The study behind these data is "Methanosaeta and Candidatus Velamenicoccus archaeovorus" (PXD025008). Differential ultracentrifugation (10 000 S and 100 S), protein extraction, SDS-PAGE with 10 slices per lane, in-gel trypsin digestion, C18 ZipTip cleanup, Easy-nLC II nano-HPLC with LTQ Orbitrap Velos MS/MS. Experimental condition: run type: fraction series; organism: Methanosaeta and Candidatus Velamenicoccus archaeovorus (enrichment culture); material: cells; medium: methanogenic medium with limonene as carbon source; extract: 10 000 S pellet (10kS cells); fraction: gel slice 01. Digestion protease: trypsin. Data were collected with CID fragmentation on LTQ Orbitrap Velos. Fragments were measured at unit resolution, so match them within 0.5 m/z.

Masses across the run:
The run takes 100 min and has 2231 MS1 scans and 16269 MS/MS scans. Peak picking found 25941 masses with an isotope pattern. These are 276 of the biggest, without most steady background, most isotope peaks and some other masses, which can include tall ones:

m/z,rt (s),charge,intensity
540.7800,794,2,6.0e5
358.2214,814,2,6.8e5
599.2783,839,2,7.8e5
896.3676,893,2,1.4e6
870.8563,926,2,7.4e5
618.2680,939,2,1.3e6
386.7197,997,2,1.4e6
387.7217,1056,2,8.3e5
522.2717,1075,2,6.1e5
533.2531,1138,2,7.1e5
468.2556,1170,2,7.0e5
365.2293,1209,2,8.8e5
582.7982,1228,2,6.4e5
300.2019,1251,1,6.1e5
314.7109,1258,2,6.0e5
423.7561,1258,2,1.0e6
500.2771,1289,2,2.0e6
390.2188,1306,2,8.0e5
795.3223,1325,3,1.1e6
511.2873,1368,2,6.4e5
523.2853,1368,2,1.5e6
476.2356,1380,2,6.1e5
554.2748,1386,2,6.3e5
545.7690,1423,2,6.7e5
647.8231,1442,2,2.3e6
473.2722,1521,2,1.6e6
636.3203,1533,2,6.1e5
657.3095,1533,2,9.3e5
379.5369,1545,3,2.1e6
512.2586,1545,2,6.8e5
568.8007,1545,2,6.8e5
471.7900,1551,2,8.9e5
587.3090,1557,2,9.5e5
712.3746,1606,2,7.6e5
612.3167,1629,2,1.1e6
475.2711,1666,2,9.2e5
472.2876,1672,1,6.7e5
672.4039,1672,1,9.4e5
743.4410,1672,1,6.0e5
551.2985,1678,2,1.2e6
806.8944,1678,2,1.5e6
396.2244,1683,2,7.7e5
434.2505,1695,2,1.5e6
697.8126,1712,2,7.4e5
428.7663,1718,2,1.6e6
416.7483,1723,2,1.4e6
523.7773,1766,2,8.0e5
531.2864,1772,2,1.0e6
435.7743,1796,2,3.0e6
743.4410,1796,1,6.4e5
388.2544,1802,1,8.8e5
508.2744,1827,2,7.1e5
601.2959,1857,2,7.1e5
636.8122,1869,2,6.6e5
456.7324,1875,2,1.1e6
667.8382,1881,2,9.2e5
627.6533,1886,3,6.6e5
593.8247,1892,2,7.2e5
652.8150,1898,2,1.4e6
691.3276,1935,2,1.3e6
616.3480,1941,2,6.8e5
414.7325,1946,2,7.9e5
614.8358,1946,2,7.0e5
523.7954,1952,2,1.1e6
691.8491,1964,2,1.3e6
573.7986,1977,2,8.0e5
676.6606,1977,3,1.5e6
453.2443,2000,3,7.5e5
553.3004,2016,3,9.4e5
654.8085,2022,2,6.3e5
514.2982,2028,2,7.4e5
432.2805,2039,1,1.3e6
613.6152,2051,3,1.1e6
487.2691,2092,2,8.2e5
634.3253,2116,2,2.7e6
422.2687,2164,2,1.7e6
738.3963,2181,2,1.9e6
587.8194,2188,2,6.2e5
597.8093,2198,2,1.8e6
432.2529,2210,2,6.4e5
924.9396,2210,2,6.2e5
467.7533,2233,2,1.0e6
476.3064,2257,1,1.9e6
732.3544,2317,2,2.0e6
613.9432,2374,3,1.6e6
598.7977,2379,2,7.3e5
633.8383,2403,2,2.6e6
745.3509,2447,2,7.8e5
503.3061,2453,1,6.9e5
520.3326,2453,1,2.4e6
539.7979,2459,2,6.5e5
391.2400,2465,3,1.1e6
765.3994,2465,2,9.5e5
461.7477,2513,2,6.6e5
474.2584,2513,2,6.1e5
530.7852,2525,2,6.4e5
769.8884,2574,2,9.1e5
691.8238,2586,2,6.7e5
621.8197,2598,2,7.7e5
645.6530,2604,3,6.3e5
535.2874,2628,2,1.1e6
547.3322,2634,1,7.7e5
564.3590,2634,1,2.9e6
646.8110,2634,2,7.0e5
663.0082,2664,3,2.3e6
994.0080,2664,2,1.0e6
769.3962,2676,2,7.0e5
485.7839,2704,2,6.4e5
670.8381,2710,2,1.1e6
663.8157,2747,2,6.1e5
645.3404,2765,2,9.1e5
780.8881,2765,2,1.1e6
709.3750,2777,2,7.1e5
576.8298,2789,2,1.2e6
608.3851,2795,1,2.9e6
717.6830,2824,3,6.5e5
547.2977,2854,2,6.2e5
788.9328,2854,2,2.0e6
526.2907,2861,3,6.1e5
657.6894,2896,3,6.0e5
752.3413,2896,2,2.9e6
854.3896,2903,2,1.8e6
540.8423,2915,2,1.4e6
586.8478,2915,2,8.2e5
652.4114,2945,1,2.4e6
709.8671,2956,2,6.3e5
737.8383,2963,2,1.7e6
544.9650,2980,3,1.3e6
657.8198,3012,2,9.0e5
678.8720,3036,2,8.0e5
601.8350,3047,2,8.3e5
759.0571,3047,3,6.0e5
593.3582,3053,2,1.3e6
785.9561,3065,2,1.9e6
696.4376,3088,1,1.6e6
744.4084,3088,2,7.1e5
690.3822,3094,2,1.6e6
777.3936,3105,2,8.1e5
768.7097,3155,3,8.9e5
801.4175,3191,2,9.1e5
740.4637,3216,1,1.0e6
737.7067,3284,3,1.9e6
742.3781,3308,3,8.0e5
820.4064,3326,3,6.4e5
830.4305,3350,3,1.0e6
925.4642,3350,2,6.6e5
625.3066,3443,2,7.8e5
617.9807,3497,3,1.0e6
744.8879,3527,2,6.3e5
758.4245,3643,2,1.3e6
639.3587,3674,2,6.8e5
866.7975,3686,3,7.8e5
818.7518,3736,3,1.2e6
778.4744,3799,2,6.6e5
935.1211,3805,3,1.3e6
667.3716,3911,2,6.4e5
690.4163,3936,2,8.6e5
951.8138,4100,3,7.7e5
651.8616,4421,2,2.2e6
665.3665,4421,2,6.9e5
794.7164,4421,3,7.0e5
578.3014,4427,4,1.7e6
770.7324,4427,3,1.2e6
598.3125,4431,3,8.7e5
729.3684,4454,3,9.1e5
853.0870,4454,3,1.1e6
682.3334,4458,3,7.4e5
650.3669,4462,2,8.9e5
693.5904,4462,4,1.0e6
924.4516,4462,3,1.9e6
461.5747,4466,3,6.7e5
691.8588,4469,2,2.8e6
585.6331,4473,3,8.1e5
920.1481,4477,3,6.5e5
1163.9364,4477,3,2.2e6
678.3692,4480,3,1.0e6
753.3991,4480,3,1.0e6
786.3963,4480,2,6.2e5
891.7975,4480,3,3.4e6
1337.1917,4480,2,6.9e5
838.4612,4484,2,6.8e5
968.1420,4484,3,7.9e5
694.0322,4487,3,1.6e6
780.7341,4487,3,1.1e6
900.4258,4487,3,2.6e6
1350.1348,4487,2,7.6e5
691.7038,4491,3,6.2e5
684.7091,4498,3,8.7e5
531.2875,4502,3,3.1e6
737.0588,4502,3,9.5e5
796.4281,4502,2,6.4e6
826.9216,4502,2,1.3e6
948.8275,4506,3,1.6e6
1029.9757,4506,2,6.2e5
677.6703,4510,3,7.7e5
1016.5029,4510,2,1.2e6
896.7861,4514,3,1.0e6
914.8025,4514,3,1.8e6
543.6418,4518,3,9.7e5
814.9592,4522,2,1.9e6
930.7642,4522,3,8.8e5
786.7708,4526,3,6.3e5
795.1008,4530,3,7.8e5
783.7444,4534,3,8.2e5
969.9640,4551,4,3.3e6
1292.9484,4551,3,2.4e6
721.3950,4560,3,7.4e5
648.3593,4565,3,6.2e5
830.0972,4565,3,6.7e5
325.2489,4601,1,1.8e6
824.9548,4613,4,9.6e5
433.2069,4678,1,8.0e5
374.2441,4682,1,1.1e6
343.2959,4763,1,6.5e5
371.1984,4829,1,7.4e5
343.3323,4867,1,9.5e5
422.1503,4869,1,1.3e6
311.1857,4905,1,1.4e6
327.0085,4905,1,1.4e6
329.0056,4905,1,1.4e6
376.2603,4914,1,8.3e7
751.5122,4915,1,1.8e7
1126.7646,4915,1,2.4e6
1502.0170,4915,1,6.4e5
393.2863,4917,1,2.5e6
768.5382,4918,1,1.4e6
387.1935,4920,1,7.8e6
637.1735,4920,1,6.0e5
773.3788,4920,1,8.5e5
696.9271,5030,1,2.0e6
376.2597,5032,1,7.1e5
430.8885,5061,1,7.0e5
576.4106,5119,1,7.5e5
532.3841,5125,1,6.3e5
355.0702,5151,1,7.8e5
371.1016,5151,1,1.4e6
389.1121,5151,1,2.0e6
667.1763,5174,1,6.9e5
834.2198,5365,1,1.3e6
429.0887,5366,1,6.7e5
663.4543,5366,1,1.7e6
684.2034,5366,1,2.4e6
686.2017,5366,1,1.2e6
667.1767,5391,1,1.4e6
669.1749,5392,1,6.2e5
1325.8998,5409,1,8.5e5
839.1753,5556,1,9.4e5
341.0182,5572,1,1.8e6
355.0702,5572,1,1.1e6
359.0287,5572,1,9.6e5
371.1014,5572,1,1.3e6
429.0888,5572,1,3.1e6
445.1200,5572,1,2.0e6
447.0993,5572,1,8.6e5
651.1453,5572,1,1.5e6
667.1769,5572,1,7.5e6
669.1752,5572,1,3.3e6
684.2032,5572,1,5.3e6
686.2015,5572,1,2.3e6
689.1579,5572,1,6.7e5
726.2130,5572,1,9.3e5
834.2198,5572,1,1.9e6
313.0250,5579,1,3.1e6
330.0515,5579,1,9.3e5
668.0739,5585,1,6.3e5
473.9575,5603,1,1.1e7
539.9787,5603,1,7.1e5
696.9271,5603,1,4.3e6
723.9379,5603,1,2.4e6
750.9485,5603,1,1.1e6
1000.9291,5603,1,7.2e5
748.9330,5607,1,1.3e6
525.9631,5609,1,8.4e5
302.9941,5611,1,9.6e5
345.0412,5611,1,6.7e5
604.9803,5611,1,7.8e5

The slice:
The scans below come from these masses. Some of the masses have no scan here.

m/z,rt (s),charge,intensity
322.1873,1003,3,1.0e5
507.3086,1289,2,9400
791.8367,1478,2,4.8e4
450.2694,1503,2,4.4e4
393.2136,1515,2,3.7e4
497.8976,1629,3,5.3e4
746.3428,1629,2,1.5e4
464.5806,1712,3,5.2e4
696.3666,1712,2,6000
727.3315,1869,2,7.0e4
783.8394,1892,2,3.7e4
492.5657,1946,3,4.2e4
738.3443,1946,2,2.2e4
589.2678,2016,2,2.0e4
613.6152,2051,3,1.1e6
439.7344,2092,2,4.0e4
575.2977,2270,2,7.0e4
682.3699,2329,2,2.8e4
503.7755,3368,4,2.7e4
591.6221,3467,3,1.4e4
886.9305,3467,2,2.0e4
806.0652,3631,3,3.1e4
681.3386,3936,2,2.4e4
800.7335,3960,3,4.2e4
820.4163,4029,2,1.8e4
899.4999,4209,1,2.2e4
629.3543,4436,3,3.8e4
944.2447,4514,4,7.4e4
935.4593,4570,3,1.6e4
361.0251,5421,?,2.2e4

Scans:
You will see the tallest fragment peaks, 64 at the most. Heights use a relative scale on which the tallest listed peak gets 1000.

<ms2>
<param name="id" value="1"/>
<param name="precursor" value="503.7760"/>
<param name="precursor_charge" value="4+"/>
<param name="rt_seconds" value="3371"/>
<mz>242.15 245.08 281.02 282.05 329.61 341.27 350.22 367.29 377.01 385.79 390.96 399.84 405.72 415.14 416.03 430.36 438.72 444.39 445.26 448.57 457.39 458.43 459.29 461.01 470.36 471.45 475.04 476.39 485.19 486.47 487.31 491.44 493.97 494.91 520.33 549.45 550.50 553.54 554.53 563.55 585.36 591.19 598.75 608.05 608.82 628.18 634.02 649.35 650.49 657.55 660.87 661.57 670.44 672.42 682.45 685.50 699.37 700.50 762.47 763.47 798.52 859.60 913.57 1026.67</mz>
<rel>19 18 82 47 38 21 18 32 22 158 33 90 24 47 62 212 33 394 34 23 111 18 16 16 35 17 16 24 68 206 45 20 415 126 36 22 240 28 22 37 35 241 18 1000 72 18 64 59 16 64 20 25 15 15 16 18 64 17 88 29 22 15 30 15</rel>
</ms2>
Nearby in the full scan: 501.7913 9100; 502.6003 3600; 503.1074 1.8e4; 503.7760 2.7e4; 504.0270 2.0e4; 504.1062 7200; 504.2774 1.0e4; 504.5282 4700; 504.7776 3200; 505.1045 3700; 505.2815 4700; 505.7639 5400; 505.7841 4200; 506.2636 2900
Peak identities:
mz,ion
399.84,b7++ or y11-H2O+++
444.39,y8++
457.39,b8++
470.36,b4
493.97,y9++
550.50,y10++
563.55,b10++
585.36,b5
591.19,y16+++
608.05,y11++
798.52,b7
913.57,b8
Candidates, best first:
1. IKLN[+0.9840]DNVDIVGMRPEIGK - high, 90%

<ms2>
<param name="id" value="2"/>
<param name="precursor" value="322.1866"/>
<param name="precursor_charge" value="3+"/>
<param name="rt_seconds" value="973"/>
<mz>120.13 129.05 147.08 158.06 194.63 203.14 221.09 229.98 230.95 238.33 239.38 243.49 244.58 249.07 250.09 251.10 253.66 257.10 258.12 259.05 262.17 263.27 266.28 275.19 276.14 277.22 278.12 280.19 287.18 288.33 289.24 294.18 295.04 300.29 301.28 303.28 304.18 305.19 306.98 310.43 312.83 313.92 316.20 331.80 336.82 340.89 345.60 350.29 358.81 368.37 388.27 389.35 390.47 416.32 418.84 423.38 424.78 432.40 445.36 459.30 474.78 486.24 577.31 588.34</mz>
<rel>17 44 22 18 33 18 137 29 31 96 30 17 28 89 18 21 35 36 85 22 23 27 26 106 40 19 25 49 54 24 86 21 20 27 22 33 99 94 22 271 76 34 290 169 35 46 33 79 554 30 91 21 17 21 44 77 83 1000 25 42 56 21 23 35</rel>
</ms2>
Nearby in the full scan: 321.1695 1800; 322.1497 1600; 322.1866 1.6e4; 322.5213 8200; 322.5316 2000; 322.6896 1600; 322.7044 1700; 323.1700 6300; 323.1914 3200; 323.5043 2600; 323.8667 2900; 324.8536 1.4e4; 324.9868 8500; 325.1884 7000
Peak identities:
mz,ion
120.13,imm(F)
147.08,y1
221.09,a2
249.07,b2
258.12,y2-NH3
275.19,y2
289.24,b5++
316.20,precursor-H2O+++
358.81,y6++
388.27,y3
389.35,y3 isotope
432.40,y7++
459.30,y4
577.31,b5
588.34,y5
Candidates, best first:
1. TFKEALQK - very high, 99%

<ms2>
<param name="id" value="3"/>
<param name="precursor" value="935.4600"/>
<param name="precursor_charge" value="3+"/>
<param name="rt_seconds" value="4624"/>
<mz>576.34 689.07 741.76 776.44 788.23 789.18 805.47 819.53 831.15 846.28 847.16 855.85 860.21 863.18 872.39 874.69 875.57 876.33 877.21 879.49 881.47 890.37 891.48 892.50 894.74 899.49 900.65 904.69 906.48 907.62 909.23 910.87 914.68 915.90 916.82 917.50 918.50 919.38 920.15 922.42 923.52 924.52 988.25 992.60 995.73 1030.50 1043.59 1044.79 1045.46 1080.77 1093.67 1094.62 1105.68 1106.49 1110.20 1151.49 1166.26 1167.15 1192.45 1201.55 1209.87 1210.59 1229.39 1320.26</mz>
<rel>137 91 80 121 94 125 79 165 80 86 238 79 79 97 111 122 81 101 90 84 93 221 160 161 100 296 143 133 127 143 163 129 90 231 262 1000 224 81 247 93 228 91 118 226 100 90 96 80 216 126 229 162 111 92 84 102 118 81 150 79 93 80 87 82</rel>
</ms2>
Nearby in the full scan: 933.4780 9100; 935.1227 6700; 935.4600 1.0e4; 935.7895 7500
Peak identities: -
Candidates, best first: no reliable match

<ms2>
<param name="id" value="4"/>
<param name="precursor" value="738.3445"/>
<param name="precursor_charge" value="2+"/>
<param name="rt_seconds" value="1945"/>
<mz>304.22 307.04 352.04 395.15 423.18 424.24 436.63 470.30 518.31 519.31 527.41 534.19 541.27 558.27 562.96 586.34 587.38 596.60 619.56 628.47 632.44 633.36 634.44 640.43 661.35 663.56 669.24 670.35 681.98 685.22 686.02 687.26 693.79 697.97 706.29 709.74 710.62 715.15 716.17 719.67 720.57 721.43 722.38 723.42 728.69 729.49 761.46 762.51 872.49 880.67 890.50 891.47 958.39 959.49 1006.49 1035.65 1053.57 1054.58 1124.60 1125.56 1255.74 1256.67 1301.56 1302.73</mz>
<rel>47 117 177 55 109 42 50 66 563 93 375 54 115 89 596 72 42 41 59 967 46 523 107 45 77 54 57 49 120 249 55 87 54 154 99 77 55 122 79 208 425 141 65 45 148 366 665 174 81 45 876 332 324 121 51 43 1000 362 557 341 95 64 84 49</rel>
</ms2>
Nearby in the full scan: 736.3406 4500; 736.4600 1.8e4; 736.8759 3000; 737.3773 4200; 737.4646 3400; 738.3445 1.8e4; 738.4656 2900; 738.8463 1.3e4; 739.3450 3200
Peak identities:
mz,ion
304.22,y2
352.04,b3
395.15,a4
423.18,b4
424.24,b4 isotope
518.31,y4
519.31,y4 isotope
527.41,y8++
558.27,a5
562.96,y9++
586.34,b5
628.47,y10++
633.36,y5
634.44,y5 isotope
729.49,precursor-H2O++
761.46,y6
762.51,y6 isotope
872.49,y7-H2O
890.50,y7
891.47,y7 isotope
958.39,b8
959.49,b8 isotope
1035.65,y8-H2O
1053.57,y8
1054.58,y8 isotope
1124.60,y9
1125.56,y9 isotope
1255.74,y10
1256.67,y10 isotope
1301.56,b11
1302.73,b11 isotope
Candidates, best first:
1. GYMAYEKDTLER - very high, 99%

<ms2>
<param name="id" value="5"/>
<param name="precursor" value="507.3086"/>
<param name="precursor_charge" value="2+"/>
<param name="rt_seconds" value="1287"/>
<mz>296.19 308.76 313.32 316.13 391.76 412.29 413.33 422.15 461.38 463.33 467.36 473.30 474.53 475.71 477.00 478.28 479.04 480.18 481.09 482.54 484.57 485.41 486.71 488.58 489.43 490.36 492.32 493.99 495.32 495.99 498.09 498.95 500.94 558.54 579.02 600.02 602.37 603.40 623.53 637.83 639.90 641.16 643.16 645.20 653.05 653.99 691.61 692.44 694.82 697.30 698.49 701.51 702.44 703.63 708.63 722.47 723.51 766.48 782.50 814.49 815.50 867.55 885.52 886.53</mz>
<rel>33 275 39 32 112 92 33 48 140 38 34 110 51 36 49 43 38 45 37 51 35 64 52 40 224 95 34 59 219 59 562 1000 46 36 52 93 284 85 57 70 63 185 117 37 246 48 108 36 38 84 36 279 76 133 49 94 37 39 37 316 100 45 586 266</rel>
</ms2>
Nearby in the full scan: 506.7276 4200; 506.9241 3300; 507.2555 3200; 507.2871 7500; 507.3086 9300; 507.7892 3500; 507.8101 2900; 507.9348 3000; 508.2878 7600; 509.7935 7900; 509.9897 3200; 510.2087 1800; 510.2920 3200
Peak identities:
mz,ion
296.19,b3-NH3
313.32,b3
412.29,b4
413.33,b4 isotope
473.30,y4
498.09,precursor-H2O++
602.37,y5
603.40,y5 isotope
701.51,y6
702.44,y6 isotope
814.49,y7
815.50,y7 isotope
867.55,y8-H2O
885.52,y8
886.53,y8 isotope
Candidates, best first:
1. KALVEANLR - very high, 98%

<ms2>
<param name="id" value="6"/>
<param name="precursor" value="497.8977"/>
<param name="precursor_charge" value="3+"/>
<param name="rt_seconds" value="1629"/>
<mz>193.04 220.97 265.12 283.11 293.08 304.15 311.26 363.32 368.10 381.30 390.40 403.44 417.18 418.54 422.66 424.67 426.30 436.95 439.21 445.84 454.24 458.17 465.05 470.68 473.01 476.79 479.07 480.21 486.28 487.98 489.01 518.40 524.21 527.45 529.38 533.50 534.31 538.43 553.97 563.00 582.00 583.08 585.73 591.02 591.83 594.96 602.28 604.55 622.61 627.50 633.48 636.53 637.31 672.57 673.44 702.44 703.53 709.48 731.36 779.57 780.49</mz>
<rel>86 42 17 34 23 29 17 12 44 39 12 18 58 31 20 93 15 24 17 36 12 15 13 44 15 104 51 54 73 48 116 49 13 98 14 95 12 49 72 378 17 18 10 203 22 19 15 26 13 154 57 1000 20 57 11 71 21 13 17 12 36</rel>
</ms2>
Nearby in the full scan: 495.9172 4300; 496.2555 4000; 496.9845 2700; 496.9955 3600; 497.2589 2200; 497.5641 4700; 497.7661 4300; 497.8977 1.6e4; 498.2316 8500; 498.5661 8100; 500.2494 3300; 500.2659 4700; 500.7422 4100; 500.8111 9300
Against scan 4, this peptide measures about 16.00 Da heavier. The peaks in common include scan 4's y2, y5, y8++ and y9++. Shifted by that mass, divided by the ion's charge: scan 4's b3 to 368.10, y10++ to 636.53.
Peak identities:
mz,ion
193.04,a2
220.97,b2
304.15,y2
368.10,b3
381.30,y6++
417.18,y3
424.67,y10+++
445.84,y7++
487.98,b8++
527.45,y8++
538.43,b9++
563.00,y9++
627.50,y10-H2O++
633.48,y5
636.53,y10++
Candidates, best first:
1. GYM[+15.9949]AYEKDTLER - very high, 99%

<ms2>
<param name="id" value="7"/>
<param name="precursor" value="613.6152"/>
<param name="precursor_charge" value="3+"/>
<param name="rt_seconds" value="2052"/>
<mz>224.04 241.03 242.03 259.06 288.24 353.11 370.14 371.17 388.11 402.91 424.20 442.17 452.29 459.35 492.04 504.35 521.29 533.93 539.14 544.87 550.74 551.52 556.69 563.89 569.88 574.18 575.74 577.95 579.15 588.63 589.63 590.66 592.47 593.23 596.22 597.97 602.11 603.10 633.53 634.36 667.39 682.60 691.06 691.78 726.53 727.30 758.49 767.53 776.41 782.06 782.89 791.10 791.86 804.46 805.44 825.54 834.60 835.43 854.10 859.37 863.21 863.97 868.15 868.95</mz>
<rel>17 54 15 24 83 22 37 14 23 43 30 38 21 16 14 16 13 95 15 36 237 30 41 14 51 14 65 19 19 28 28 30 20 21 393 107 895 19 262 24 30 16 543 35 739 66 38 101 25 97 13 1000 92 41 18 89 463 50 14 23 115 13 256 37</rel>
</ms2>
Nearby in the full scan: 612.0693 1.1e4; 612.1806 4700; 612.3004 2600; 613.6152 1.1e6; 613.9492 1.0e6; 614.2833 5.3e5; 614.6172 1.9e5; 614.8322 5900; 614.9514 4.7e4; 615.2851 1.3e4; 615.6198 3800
Peak identities: -
Candidates, best first: unassigned

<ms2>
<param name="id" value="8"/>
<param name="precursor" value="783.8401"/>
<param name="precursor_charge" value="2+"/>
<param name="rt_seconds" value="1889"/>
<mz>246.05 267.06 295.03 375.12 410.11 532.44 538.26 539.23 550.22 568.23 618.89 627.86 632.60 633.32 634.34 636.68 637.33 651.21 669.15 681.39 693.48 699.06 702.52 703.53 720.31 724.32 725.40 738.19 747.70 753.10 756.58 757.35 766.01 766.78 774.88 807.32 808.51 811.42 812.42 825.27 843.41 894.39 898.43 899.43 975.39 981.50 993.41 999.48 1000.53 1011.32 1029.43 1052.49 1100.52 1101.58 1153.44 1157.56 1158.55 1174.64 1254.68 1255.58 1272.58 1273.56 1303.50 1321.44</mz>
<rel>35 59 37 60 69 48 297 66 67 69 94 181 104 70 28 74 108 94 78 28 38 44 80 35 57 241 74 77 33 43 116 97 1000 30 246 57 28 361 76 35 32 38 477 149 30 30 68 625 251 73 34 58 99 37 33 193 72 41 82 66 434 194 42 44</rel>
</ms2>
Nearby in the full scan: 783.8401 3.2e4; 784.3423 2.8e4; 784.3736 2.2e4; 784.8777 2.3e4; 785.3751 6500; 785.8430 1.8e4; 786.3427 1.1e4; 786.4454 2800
Peak identities:
mz,ion
246.05,y2
267.06,a2
295.03,b2
375.12,y3
410.11,b3
538.26,y4
539.23,y4 isotope
550.22,b5-H2O
568.23,b5
627.86,y12-H2O++
637.33,y5
651.21,b6-H2O
669.15,b6
702.52,y13++
724.32,y6
725.40,y6 isotope
738.19,b7-H2O
774.88,precursor-H2O++
811.42,y7
812.42,y7 isotope
825.27,b8-H2O
843.41,b8
898.43,y8
899.43,y8 isotope
981.50,y9-H2O
999.48,y9
1000.53,y9 isotope
1011.32,b10-H2O
1029.43,b10
1100.52,y10
1101.58,y10 isotope
1157.56,y11
1158.55,y11 isotope
1272.58,y12
1273.56,y12 isotope
1303.50,b12-H2O
1321.44,b12
Candidates, best first:
1. YMDGTTSSSVYEAR - very high, 99%

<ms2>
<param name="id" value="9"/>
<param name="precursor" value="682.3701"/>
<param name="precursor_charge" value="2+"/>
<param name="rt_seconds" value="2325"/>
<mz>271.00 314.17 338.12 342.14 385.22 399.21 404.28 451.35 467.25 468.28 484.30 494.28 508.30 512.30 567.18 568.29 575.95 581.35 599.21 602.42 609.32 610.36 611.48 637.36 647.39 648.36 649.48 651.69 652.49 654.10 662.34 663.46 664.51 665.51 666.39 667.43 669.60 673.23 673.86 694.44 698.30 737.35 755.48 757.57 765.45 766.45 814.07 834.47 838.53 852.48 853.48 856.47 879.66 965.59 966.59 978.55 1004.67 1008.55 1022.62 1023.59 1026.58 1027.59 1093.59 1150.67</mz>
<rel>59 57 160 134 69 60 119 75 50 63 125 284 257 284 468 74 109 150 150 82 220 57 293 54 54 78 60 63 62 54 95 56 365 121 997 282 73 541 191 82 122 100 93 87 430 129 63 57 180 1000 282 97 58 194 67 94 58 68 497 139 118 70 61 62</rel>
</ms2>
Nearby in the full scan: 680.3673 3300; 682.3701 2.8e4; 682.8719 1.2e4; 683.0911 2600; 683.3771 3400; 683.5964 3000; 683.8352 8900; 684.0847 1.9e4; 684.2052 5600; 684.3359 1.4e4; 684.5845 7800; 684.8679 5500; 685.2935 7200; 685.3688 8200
Peak identities:
mz,ion
314.17,a5
338.12,y2
342.14,b5
399.21,b6
451.35,y3
484.30,a7
494.28,b7-H2O
508.30,y4
512.30,b7
575.95,y12++
581.35,b8-H2O
599.21,b8
609.32,y5
610.36,y5 isotope
611.48,y13++
648.36,y6-H2O
666.39,y6
667.43,y6 isotope
673.23,precursor-H2O++
698.30,b9
737.35,b10-H2O
755.48,b10
765.45,y7
766.45,y7 isotope
834.47,y8-H2O
838.53,b11-H2O
852.48,y8
853.48,y8 isotope
856.47,b11
965.59,y9
966.59,y9 isotope
1004.67,y10-H2O
1008.55,b13-H2O
1022.62,y10
1023.59,y10 isotope
1026.58,b13
1027.59,b13 isotope
1093.59,y11
1150.67,y12
Candidates, best first:
1. AAAGAGLSVGTGIYR - very high, 99%

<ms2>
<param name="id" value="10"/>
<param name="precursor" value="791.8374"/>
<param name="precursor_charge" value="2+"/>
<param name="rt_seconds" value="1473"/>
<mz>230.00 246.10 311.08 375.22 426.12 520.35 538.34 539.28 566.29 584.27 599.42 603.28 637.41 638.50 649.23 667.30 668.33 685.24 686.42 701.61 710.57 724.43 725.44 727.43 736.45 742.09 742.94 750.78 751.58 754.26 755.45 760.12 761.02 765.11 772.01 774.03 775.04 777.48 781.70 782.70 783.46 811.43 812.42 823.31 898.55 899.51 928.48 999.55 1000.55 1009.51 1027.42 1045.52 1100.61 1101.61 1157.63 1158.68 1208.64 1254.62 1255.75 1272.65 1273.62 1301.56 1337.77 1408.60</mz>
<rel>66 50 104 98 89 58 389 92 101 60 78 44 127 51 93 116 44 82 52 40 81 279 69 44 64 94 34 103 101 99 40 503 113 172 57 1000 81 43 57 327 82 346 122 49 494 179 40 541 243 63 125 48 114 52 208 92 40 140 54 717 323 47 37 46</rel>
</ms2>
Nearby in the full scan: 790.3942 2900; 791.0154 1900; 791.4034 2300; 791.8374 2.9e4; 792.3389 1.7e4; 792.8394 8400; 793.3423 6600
Relative to scan 8, the neutral mass is about 15.99 Da heavier. Recurring here: that scan's y5, y6, y7, y8, y9, y10, y11 and y12. Moved by the same mass: that scan's b2 to 311.08, b3 to 426.12, b5 to 584.27, b6 to 685.24, b10 to 1045.52.
Peak identities:
mz,ion
246.10,y2
311.08,b2
375.22,y3
426.12,b3
520.35,y4-H2O
538.34,y4
539.28,y4 isotope
566.29,b5-H2O
584.27,b5
637.41,y5
638.50,y5 isotope
667.30,b6-H2O
685.24,b6
710.57,y13++
724.43,y6
725.44,y6 isotope
754.26,b7-H2O
755.45,b7-H2O isotope
782.70,precursor-H2O++
811.43,y7
812.42,y7 isotope
898.55,y8
899.51,y8 isotope
928.48,b9-H2O
999.55,y9
1000.55,y9 isotope
1027.42,b10-H2O
1045.52,b10
1100.61,y10
1101.61,y10 isotope
1157.63,y11
1158.68,y11 isotope
1208.64,b11
1254.62,y12-H2O
1255.75,y12-H2O isotope
1272.65,y12
1273.62,y12 isotope
1337.77,b12
1408.60,b13
Candidates, best first:
1. YM[+15.9949]DGTTSSSVYEAR - very high, 99%

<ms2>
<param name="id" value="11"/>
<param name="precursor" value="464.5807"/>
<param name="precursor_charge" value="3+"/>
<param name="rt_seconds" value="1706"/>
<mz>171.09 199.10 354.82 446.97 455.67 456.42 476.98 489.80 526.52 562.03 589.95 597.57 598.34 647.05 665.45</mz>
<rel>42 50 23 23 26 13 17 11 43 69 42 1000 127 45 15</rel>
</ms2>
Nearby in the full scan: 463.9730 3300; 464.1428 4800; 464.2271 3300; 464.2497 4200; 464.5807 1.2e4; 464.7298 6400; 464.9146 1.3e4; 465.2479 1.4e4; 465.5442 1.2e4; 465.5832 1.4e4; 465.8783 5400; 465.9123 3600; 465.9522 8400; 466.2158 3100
Peak identities:
mz,ion
199.10,b2
526.52,y8++
562.03,y9++
597.57,y10++
647.05,y11++
Candidates, best first:
1. VVAAVEEERFSR - high, 90%

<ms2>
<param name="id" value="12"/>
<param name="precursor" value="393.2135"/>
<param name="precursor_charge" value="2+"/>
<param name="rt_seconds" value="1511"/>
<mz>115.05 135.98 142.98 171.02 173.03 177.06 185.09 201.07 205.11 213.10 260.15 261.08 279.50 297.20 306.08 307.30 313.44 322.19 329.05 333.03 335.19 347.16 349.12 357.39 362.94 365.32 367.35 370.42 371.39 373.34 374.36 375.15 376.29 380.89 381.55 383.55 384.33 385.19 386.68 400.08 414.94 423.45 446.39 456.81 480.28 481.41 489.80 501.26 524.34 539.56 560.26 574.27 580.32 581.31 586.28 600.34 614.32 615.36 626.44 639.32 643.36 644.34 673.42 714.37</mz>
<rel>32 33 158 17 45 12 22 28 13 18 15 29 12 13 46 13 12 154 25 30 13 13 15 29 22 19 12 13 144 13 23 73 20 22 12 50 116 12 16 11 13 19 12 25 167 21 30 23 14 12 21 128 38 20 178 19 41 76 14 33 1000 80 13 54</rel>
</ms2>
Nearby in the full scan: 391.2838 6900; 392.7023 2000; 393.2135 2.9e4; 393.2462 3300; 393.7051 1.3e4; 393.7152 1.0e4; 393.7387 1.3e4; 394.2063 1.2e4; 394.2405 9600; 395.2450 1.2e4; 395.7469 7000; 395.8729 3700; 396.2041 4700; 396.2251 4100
Peak identities:
mz,ion
115.05,a2
135.98,imm(Y)
142.98,b2
306.08,b3
322.19,y5++
384.33,precursor-H2O++
480.28,y4
481.41,y4 isotope
639.32,b6
643.36,y5
644.34,y5 isotope
714.37,y6
Candidates, best first:
1. AAYGYLK - very high, 99%

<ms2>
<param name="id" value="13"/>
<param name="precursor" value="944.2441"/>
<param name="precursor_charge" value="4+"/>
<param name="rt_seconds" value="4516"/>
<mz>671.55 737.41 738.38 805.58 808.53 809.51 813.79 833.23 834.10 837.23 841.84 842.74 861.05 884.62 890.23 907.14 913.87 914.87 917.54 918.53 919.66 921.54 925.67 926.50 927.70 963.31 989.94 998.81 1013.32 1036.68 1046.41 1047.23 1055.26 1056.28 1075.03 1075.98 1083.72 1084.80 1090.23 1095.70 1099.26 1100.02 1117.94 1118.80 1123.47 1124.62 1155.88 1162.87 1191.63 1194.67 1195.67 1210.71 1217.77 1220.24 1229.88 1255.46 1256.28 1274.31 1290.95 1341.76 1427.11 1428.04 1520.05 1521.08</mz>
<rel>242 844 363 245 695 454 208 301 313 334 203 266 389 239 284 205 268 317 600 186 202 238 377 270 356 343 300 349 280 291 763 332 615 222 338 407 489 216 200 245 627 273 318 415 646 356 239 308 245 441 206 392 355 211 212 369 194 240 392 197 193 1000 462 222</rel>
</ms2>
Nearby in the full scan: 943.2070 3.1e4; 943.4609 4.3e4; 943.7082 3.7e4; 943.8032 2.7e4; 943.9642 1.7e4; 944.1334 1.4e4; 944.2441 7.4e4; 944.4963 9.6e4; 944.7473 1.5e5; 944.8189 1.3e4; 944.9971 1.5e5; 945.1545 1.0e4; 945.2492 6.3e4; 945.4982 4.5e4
Peak identities:
mz,ion
671.55,b13++
737.41,y6
738.38,y6 isotope
808.53,y7
809.51,y7 isotope
842.74,b16++
890.23,y19++
917.54,b9
918.53,b9 isotope
921.54,y8
925.67,y20++
963.31,b18++
998.81,b19++
1036.68,y9
1055.26,b20++
1083.72,b21++
1095.70,y23++
1162.87,b23++
1194.67,y11
1195.67,y11 isotope
1210.71,b12-H2O or b25-H2O++
1255.46,b26++
1290.95,b27++
1341.76,b13
Candidates, best first:
1. VTDKGSDLTPTLIDQVQIAIGGTGGAAASDIAWAGLYK - high, 90%

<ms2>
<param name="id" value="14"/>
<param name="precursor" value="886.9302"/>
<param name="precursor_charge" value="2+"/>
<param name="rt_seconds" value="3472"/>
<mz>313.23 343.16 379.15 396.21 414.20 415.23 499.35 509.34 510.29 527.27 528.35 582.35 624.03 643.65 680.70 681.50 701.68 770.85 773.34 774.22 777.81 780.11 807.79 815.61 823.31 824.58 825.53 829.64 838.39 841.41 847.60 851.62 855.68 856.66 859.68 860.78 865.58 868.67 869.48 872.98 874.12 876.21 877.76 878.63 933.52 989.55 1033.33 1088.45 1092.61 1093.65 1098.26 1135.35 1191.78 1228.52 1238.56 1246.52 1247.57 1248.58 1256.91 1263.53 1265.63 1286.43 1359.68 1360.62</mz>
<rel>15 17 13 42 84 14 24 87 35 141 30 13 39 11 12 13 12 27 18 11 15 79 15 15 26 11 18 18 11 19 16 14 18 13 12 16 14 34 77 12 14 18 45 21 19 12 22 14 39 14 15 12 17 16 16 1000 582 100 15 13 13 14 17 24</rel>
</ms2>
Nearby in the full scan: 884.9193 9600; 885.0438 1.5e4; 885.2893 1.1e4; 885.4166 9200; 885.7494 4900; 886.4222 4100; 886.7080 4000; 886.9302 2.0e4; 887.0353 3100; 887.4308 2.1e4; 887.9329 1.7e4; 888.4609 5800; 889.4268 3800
Peak identities:
mz,ion
396.21,b4-H2O
414.20,b4
415.23,b4 isotope
499.35,a5
509.34,b5-H2O
527.27,b5
528.35,b5 isotope
624.03,y10++
770.85,y13-H2O++
780.11,y13++
877.76,precursor-H2O++
1246.52,y10
1247.57,y10 isotope
Candidates, best first:
1. TIQAIPEDMTYTFSR - very high, 99%

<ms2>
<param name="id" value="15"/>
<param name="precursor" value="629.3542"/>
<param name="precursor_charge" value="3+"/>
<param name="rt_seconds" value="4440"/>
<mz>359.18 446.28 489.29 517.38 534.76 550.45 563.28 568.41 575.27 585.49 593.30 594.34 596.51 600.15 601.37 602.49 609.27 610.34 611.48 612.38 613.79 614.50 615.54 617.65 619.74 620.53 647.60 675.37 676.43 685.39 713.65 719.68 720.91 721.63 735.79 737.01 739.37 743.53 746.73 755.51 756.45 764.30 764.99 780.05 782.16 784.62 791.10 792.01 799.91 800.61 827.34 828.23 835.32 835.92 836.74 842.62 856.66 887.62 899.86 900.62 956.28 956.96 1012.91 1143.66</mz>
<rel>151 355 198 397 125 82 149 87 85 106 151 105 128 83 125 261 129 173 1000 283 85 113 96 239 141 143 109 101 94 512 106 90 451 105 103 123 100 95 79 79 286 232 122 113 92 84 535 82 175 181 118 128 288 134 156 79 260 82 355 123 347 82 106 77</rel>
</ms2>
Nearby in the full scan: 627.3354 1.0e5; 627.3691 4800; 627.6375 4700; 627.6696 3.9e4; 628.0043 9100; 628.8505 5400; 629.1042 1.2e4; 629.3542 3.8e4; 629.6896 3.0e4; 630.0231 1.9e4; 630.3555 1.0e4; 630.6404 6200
Peak identities:
mz,ion
359.18,y3
446.28,y4
517.38,y5
675.37,y14++
685.39,b14++
720.91,b15++
739.37,b7-NH3
743.53,y7
755.51,b16-H2O++
756.45,b7
780.05,y16++
791.10,b17-H2O++
799.91,b17++
800.61,y8
856.66,b18++
887.62,y9
1143.66,b12
Candidates, best first:
1. VNNPIAFAATSGLIASAIR - very high, 99%

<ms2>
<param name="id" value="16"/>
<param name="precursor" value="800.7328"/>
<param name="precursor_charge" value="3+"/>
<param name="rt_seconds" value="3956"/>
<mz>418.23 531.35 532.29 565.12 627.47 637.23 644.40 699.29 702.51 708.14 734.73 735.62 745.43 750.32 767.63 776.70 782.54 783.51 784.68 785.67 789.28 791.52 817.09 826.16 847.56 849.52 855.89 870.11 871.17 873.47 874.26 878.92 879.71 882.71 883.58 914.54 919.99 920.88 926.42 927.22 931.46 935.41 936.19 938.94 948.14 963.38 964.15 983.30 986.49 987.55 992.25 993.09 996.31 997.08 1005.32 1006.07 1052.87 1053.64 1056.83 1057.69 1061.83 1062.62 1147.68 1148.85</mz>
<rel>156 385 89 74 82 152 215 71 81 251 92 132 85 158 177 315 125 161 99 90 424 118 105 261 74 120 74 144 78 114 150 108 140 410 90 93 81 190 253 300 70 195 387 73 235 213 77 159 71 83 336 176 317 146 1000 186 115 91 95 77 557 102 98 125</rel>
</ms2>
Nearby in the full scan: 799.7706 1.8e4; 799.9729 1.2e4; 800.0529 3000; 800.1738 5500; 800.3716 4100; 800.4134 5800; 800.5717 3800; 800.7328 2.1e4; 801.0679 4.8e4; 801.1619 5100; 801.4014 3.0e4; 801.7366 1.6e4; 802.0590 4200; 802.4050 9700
Peak identities:
mz,ion
418.23,y3
531.35,y4
532.29,y4 isotope
627.47,b11++
637.23,b5
644.40,y5
708.14,y13++ or y19+++
735.62,b13++
745.43,y6
750.32,b6
776.70,y14++
826.16,y15++
849.52,b7
870.11,b16-H2O++
878.92,b16++
882.71,y16++
931.46,y8
935.41,b17++
938.94,y17-H2O++
948.14,y17++
986.49,b8
992.25,b18++
1005.32,y18++
1056.83,b19++
1061.83,y19++
1147.68,y10
Candidates, best first:
1. DYINMIVHPAVTDEGTLIENR - very high, 99%

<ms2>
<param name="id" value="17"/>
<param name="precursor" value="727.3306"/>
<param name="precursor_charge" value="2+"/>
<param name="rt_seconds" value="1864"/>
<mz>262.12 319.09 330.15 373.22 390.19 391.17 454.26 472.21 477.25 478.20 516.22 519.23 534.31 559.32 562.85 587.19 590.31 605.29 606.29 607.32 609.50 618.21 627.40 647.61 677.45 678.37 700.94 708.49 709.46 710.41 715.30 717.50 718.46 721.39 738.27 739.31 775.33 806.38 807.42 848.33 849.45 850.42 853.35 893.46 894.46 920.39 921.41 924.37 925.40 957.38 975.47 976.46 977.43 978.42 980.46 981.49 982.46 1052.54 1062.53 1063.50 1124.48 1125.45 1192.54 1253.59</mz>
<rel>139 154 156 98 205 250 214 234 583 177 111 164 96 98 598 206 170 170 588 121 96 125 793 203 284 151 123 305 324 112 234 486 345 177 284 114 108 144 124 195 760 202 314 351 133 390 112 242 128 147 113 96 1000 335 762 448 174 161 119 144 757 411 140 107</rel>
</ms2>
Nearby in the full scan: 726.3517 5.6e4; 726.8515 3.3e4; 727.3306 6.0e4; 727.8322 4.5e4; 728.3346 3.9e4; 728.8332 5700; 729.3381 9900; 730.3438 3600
Peak identities:
mz,ion
262.12,y2
330.15,b3
373.22,y3-H2O
391.17,y3
477.25,b4
478.20,b4 isotope
516.22,b5-H2O
519.23,y4
534.31,b5
562.85,y10++
587.19,b6-H2O
605.29,b6
606.29,y5
607.32,y5 isotope
627.40,y11++
715.30,b7-H2O
721.39,y6
848.33,b8
849.45,y7
850.42,y7 isotope
920.39,y8
921.41,y8 isotope
977.43,y9
978.42,y9 isotope
1063.50,b10
1124.48,y10
1125.45,y10 isotope
1192.54,b11
1253.59,y11
Candidates, best first:
1. SLEFGAQDSQESR - very high, 99%

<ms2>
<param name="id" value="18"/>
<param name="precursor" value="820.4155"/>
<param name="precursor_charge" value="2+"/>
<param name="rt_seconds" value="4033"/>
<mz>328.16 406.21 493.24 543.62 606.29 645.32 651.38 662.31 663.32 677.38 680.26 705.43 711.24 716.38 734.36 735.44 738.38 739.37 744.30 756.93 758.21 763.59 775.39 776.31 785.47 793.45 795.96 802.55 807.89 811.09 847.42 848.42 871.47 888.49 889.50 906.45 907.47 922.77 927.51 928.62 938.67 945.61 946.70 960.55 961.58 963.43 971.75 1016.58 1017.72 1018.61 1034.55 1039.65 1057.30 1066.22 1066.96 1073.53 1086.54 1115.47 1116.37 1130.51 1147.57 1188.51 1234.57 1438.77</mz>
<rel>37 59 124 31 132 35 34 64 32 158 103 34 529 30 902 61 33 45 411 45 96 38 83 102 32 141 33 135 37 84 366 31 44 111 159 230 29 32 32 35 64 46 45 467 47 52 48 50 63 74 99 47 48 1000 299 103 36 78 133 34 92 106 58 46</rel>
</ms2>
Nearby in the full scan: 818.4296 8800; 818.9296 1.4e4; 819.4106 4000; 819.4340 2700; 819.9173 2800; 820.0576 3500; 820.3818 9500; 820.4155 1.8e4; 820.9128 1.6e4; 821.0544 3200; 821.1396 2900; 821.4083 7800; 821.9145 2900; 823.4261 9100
Peak identities:
mz,ion
406.21,y4
493.24,y5
606.29,y6
662.31,b6-H2O
677.38,y7
680.26,b6
716.38,y8-H2O
734.36,y8
735.44,y8 isotope
775.39,b7-H2O
776.31,b7-NH3
793.45,b7
847.42,y9
848.42,y9 isotope
888.49,b8-H2O
889.50,b8-NH3
906.45,b8
907.47,b8 isotope
960.55,y10
961.58,y10 isotope
963.43,b9
1016.58,b10-H2O
1034.55,b10
1073.53,y11
1130.51,b11-NH3
1147.57,b11
1188.51,y12
1234.57,b12
1438.77,y14
Candidates, best first:
1. SNSYDILIGALSDSGK - very high, 99%

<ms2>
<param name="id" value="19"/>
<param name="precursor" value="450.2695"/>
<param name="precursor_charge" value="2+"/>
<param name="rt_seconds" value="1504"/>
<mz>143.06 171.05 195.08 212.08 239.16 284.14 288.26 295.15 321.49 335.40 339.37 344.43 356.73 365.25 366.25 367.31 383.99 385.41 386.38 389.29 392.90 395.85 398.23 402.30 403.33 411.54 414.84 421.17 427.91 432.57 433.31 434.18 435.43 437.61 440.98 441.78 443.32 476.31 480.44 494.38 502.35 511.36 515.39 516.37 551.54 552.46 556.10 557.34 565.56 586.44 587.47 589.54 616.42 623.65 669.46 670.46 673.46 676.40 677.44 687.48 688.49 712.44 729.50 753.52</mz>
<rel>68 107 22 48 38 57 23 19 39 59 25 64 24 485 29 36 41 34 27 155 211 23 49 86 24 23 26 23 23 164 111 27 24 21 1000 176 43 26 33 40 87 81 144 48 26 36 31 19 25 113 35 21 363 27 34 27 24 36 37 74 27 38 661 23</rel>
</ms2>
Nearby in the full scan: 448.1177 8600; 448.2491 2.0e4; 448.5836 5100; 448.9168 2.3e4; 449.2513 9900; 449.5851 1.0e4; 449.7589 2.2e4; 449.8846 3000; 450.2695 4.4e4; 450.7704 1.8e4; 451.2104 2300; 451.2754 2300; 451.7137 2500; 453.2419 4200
Peak identities:
mz,ion
143.06,a2
171.05,b2
284.14,b3
365.25,y6++
389.29,y3
398.23,b4
440.98,precursor-H2O++
494.38,b5-NH3
502.35,y4
511.36,b5
616.42,y5
712.44,y6-NH3
729.50,y6
753.52,b7
Candidates, best first:
1. AVINLNQK - very high, 99%

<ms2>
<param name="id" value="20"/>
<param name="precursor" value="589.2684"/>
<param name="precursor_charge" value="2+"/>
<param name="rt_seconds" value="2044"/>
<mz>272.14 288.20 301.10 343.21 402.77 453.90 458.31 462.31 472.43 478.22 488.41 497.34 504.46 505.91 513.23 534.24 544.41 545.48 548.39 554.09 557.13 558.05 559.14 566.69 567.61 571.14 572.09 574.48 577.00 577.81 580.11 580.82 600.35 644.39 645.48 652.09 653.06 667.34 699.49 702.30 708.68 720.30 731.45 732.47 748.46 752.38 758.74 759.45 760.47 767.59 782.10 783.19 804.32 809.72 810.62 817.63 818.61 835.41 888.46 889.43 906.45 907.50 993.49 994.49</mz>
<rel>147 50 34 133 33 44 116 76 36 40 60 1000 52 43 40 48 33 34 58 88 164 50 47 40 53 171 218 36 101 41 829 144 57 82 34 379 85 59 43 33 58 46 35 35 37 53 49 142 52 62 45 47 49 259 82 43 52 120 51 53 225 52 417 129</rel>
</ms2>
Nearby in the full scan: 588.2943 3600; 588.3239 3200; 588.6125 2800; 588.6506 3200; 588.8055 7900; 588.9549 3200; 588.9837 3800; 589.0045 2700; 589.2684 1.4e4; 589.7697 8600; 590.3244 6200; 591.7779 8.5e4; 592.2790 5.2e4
Peak identities:
mz,ion
272.14,y2 or b3
343.21,y3
458.31,y4
497.34,y8++
534.24,b5
554.09,y9++
580.11,precursor-H2O++
644.39,y5
645.48,y5 isotope
702.30,b6-H2O
720.30,b6
759.45,y6
760.47,y6 isotope
835.41,b7
906.45,y7 or b8
993.49,y8
994.49,y8 isotope
Candidates, best first:
1. AISM[+15.9949]DWDAPR - very high, 99%

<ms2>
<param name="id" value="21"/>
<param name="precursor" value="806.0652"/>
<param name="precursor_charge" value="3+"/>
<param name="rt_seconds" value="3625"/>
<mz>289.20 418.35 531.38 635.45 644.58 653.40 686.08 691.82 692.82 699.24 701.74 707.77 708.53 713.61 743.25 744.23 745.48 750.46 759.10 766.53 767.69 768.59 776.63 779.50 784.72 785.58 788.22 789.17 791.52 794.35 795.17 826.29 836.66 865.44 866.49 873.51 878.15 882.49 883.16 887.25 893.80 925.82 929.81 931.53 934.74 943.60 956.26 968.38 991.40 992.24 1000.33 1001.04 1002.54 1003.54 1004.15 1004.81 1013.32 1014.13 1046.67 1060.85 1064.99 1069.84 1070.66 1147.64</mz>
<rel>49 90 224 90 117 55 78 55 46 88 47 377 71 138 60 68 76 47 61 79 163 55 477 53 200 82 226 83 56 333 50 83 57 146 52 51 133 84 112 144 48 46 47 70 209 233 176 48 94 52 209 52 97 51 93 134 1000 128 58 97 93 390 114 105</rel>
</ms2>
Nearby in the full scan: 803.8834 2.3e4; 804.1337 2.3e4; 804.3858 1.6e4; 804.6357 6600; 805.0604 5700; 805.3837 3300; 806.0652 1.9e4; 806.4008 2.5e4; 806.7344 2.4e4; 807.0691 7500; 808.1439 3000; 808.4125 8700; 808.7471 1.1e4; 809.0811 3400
Relative to scan 16, this peptide measures about 16.00 Da heavier. Shared peaks include that scan's y4, y5, y6, y8, y10, y14++, y15++ and y16++. Shifted by that mass, divided by the ion's charge: that scan's b5 to 653.40, b6 to 766.53, b7 to 865.44, b8 to 1002.54, b11++ to 635.45.
Peak identities:
mz,ion
289.20,y2
418.35,y3
531.38,y4
635.45,b11++
644.58,y5
653.40,b5
686.08,b12++
707.77,y13++
713.61,y19+++
745.48,y6
766.53,b6
776.63,y14++
826.29,y15++
836.66,b15++
865.44,b7
866.49,b7 isotope
873.51,y16-H2O++
878.15,b16-H2O++
882.49,y16++
887.25,b16++
931.53,y8
934.74,b17-H2O++
943.60,b17++
956.26,y17++
1000.33,b18++
1002.54,b8
1003.54,b8 isotope
1004.15,y18-H2O++
1013.32,y18++
1046.67,y9
1060.85,y19-H2O++
1064.99,b19++
1069.84,y19++
1147.64,y10
Candidates, best first:
1. DYINM[+15.9949]IVHPAVTDEGTLIENR - very high, 99%

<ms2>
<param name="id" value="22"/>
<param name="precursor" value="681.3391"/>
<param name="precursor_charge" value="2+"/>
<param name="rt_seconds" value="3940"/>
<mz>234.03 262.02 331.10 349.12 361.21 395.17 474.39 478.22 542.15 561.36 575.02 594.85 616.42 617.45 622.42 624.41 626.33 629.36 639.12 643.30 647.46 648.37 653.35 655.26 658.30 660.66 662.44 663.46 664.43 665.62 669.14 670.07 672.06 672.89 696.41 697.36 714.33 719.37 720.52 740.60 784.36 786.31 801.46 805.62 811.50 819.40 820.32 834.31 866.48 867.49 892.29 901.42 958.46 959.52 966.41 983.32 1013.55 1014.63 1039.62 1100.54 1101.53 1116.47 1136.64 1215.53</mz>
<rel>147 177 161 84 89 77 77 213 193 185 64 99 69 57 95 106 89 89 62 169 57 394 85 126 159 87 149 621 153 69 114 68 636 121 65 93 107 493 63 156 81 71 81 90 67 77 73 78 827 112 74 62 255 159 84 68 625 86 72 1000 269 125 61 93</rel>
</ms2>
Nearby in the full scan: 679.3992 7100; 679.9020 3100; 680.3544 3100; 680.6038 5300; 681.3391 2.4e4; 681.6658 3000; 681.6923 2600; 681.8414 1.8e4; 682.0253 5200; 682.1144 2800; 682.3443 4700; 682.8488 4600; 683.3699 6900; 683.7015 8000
Peak identities:
mz,ion
234.03,a2
262.02,b2
331.10,b3-H2O
349.12,b3
361.21,y3
474.39,y4
478.22,b4-H2O
561.36,y5
624.41,y11++
626.33,b5-NH3
643.30,b5
648.37,y6
672.06,precursor-H2O++
696.41,b6-H2O
697.36,b6-NH3
714.33,b6
719.37,y7
720.52,y7 isotope
784.36,b7-NH3
801.46,b7
866.48,y8
867.49,y8 isotope
1013.55,y9
1014.63,y9 isotope
1100.54,y10
1101.53,y10 isotope
1116.47,b10
1215.53,b11
Candidates, best first:
1. NFSFFASSLDVK - very high, 99%

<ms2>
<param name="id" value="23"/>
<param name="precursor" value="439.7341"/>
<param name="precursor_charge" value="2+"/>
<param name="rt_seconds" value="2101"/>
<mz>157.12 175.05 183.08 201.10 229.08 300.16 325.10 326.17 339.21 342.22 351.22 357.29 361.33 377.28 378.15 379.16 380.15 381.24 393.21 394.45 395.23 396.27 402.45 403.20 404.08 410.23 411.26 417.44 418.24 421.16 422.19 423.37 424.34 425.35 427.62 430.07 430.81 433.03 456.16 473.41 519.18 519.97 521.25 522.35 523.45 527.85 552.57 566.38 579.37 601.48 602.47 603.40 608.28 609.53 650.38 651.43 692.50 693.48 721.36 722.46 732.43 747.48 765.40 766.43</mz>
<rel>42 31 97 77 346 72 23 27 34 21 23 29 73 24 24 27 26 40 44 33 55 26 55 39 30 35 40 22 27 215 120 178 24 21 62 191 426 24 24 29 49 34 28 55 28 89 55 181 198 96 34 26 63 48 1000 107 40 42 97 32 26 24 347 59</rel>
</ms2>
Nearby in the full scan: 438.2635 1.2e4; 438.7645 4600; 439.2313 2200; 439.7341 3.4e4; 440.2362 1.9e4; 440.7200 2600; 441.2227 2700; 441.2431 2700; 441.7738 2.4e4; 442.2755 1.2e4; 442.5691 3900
Peak identities:
mz,ion
201.10,a2
229.08,b2
300.16,b3
339.21,b4-H2O
357.29,b4
423.37,y3
424.34,y3 isotope
430.81,precursor-H2O++
522.35,y4
579.37,y5
650.38,y6
651.43,y6 isotope
732.43,b7
747.48,y7-H2O
765.40,y7
766.43,y7 isotope
Candidates, best first:
1. IDAGVFEK - very high, 99%

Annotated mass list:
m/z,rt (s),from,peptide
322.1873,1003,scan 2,TFKEALQK
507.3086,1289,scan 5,KALVEANLR
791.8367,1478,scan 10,YM[+15.9949]DGTTSSSVYEAR
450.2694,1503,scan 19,AVINLNQK
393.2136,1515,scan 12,AAYGYLK
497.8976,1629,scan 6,GYM[+15.9949]AYEKDTLER
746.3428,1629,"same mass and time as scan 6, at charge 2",GYM[+15.9949]AYEKDTLER
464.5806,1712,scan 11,VVAAVEEERFSR
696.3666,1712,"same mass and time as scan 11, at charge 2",VVAAVEEERFSR
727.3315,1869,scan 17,SLEFGAQDSQESR
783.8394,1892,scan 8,YMDGTTSSSVYEAR
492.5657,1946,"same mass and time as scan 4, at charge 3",GYMAYEKDTLER
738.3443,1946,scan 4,GYMAYEKDTLER
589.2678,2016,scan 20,AISM[+15.9949]DWDAPR
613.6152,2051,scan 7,not assigned
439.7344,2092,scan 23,IDAGVFEK
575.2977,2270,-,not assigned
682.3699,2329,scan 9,AAAGAGLSVGTGIYR
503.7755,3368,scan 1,IKLN[+0.9840]DNVDIVGMRPEIGK
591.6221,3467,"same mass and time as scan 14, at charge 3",TIQAIPEDMTYTFSR
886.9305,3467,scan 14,TIQAIPEDMTYTFSR
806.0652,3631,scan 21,DYINM[+15.9949]IVHPAVTDEGTLIENR
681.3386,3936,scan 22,NFSFFASSLDVK
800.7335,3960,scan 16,DYINMIVHPAVTDEGTLIENR
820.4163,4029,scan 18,SNSYDILIGALSDSGK
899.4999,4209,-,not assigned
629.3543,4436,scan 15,VNNPIAFAATSGLIASAIR
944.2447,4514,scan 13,VTDKGSDLTPTLIDQVQIAIGGTGGAAASDIAWAGLYK
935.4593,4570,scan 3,not assigned
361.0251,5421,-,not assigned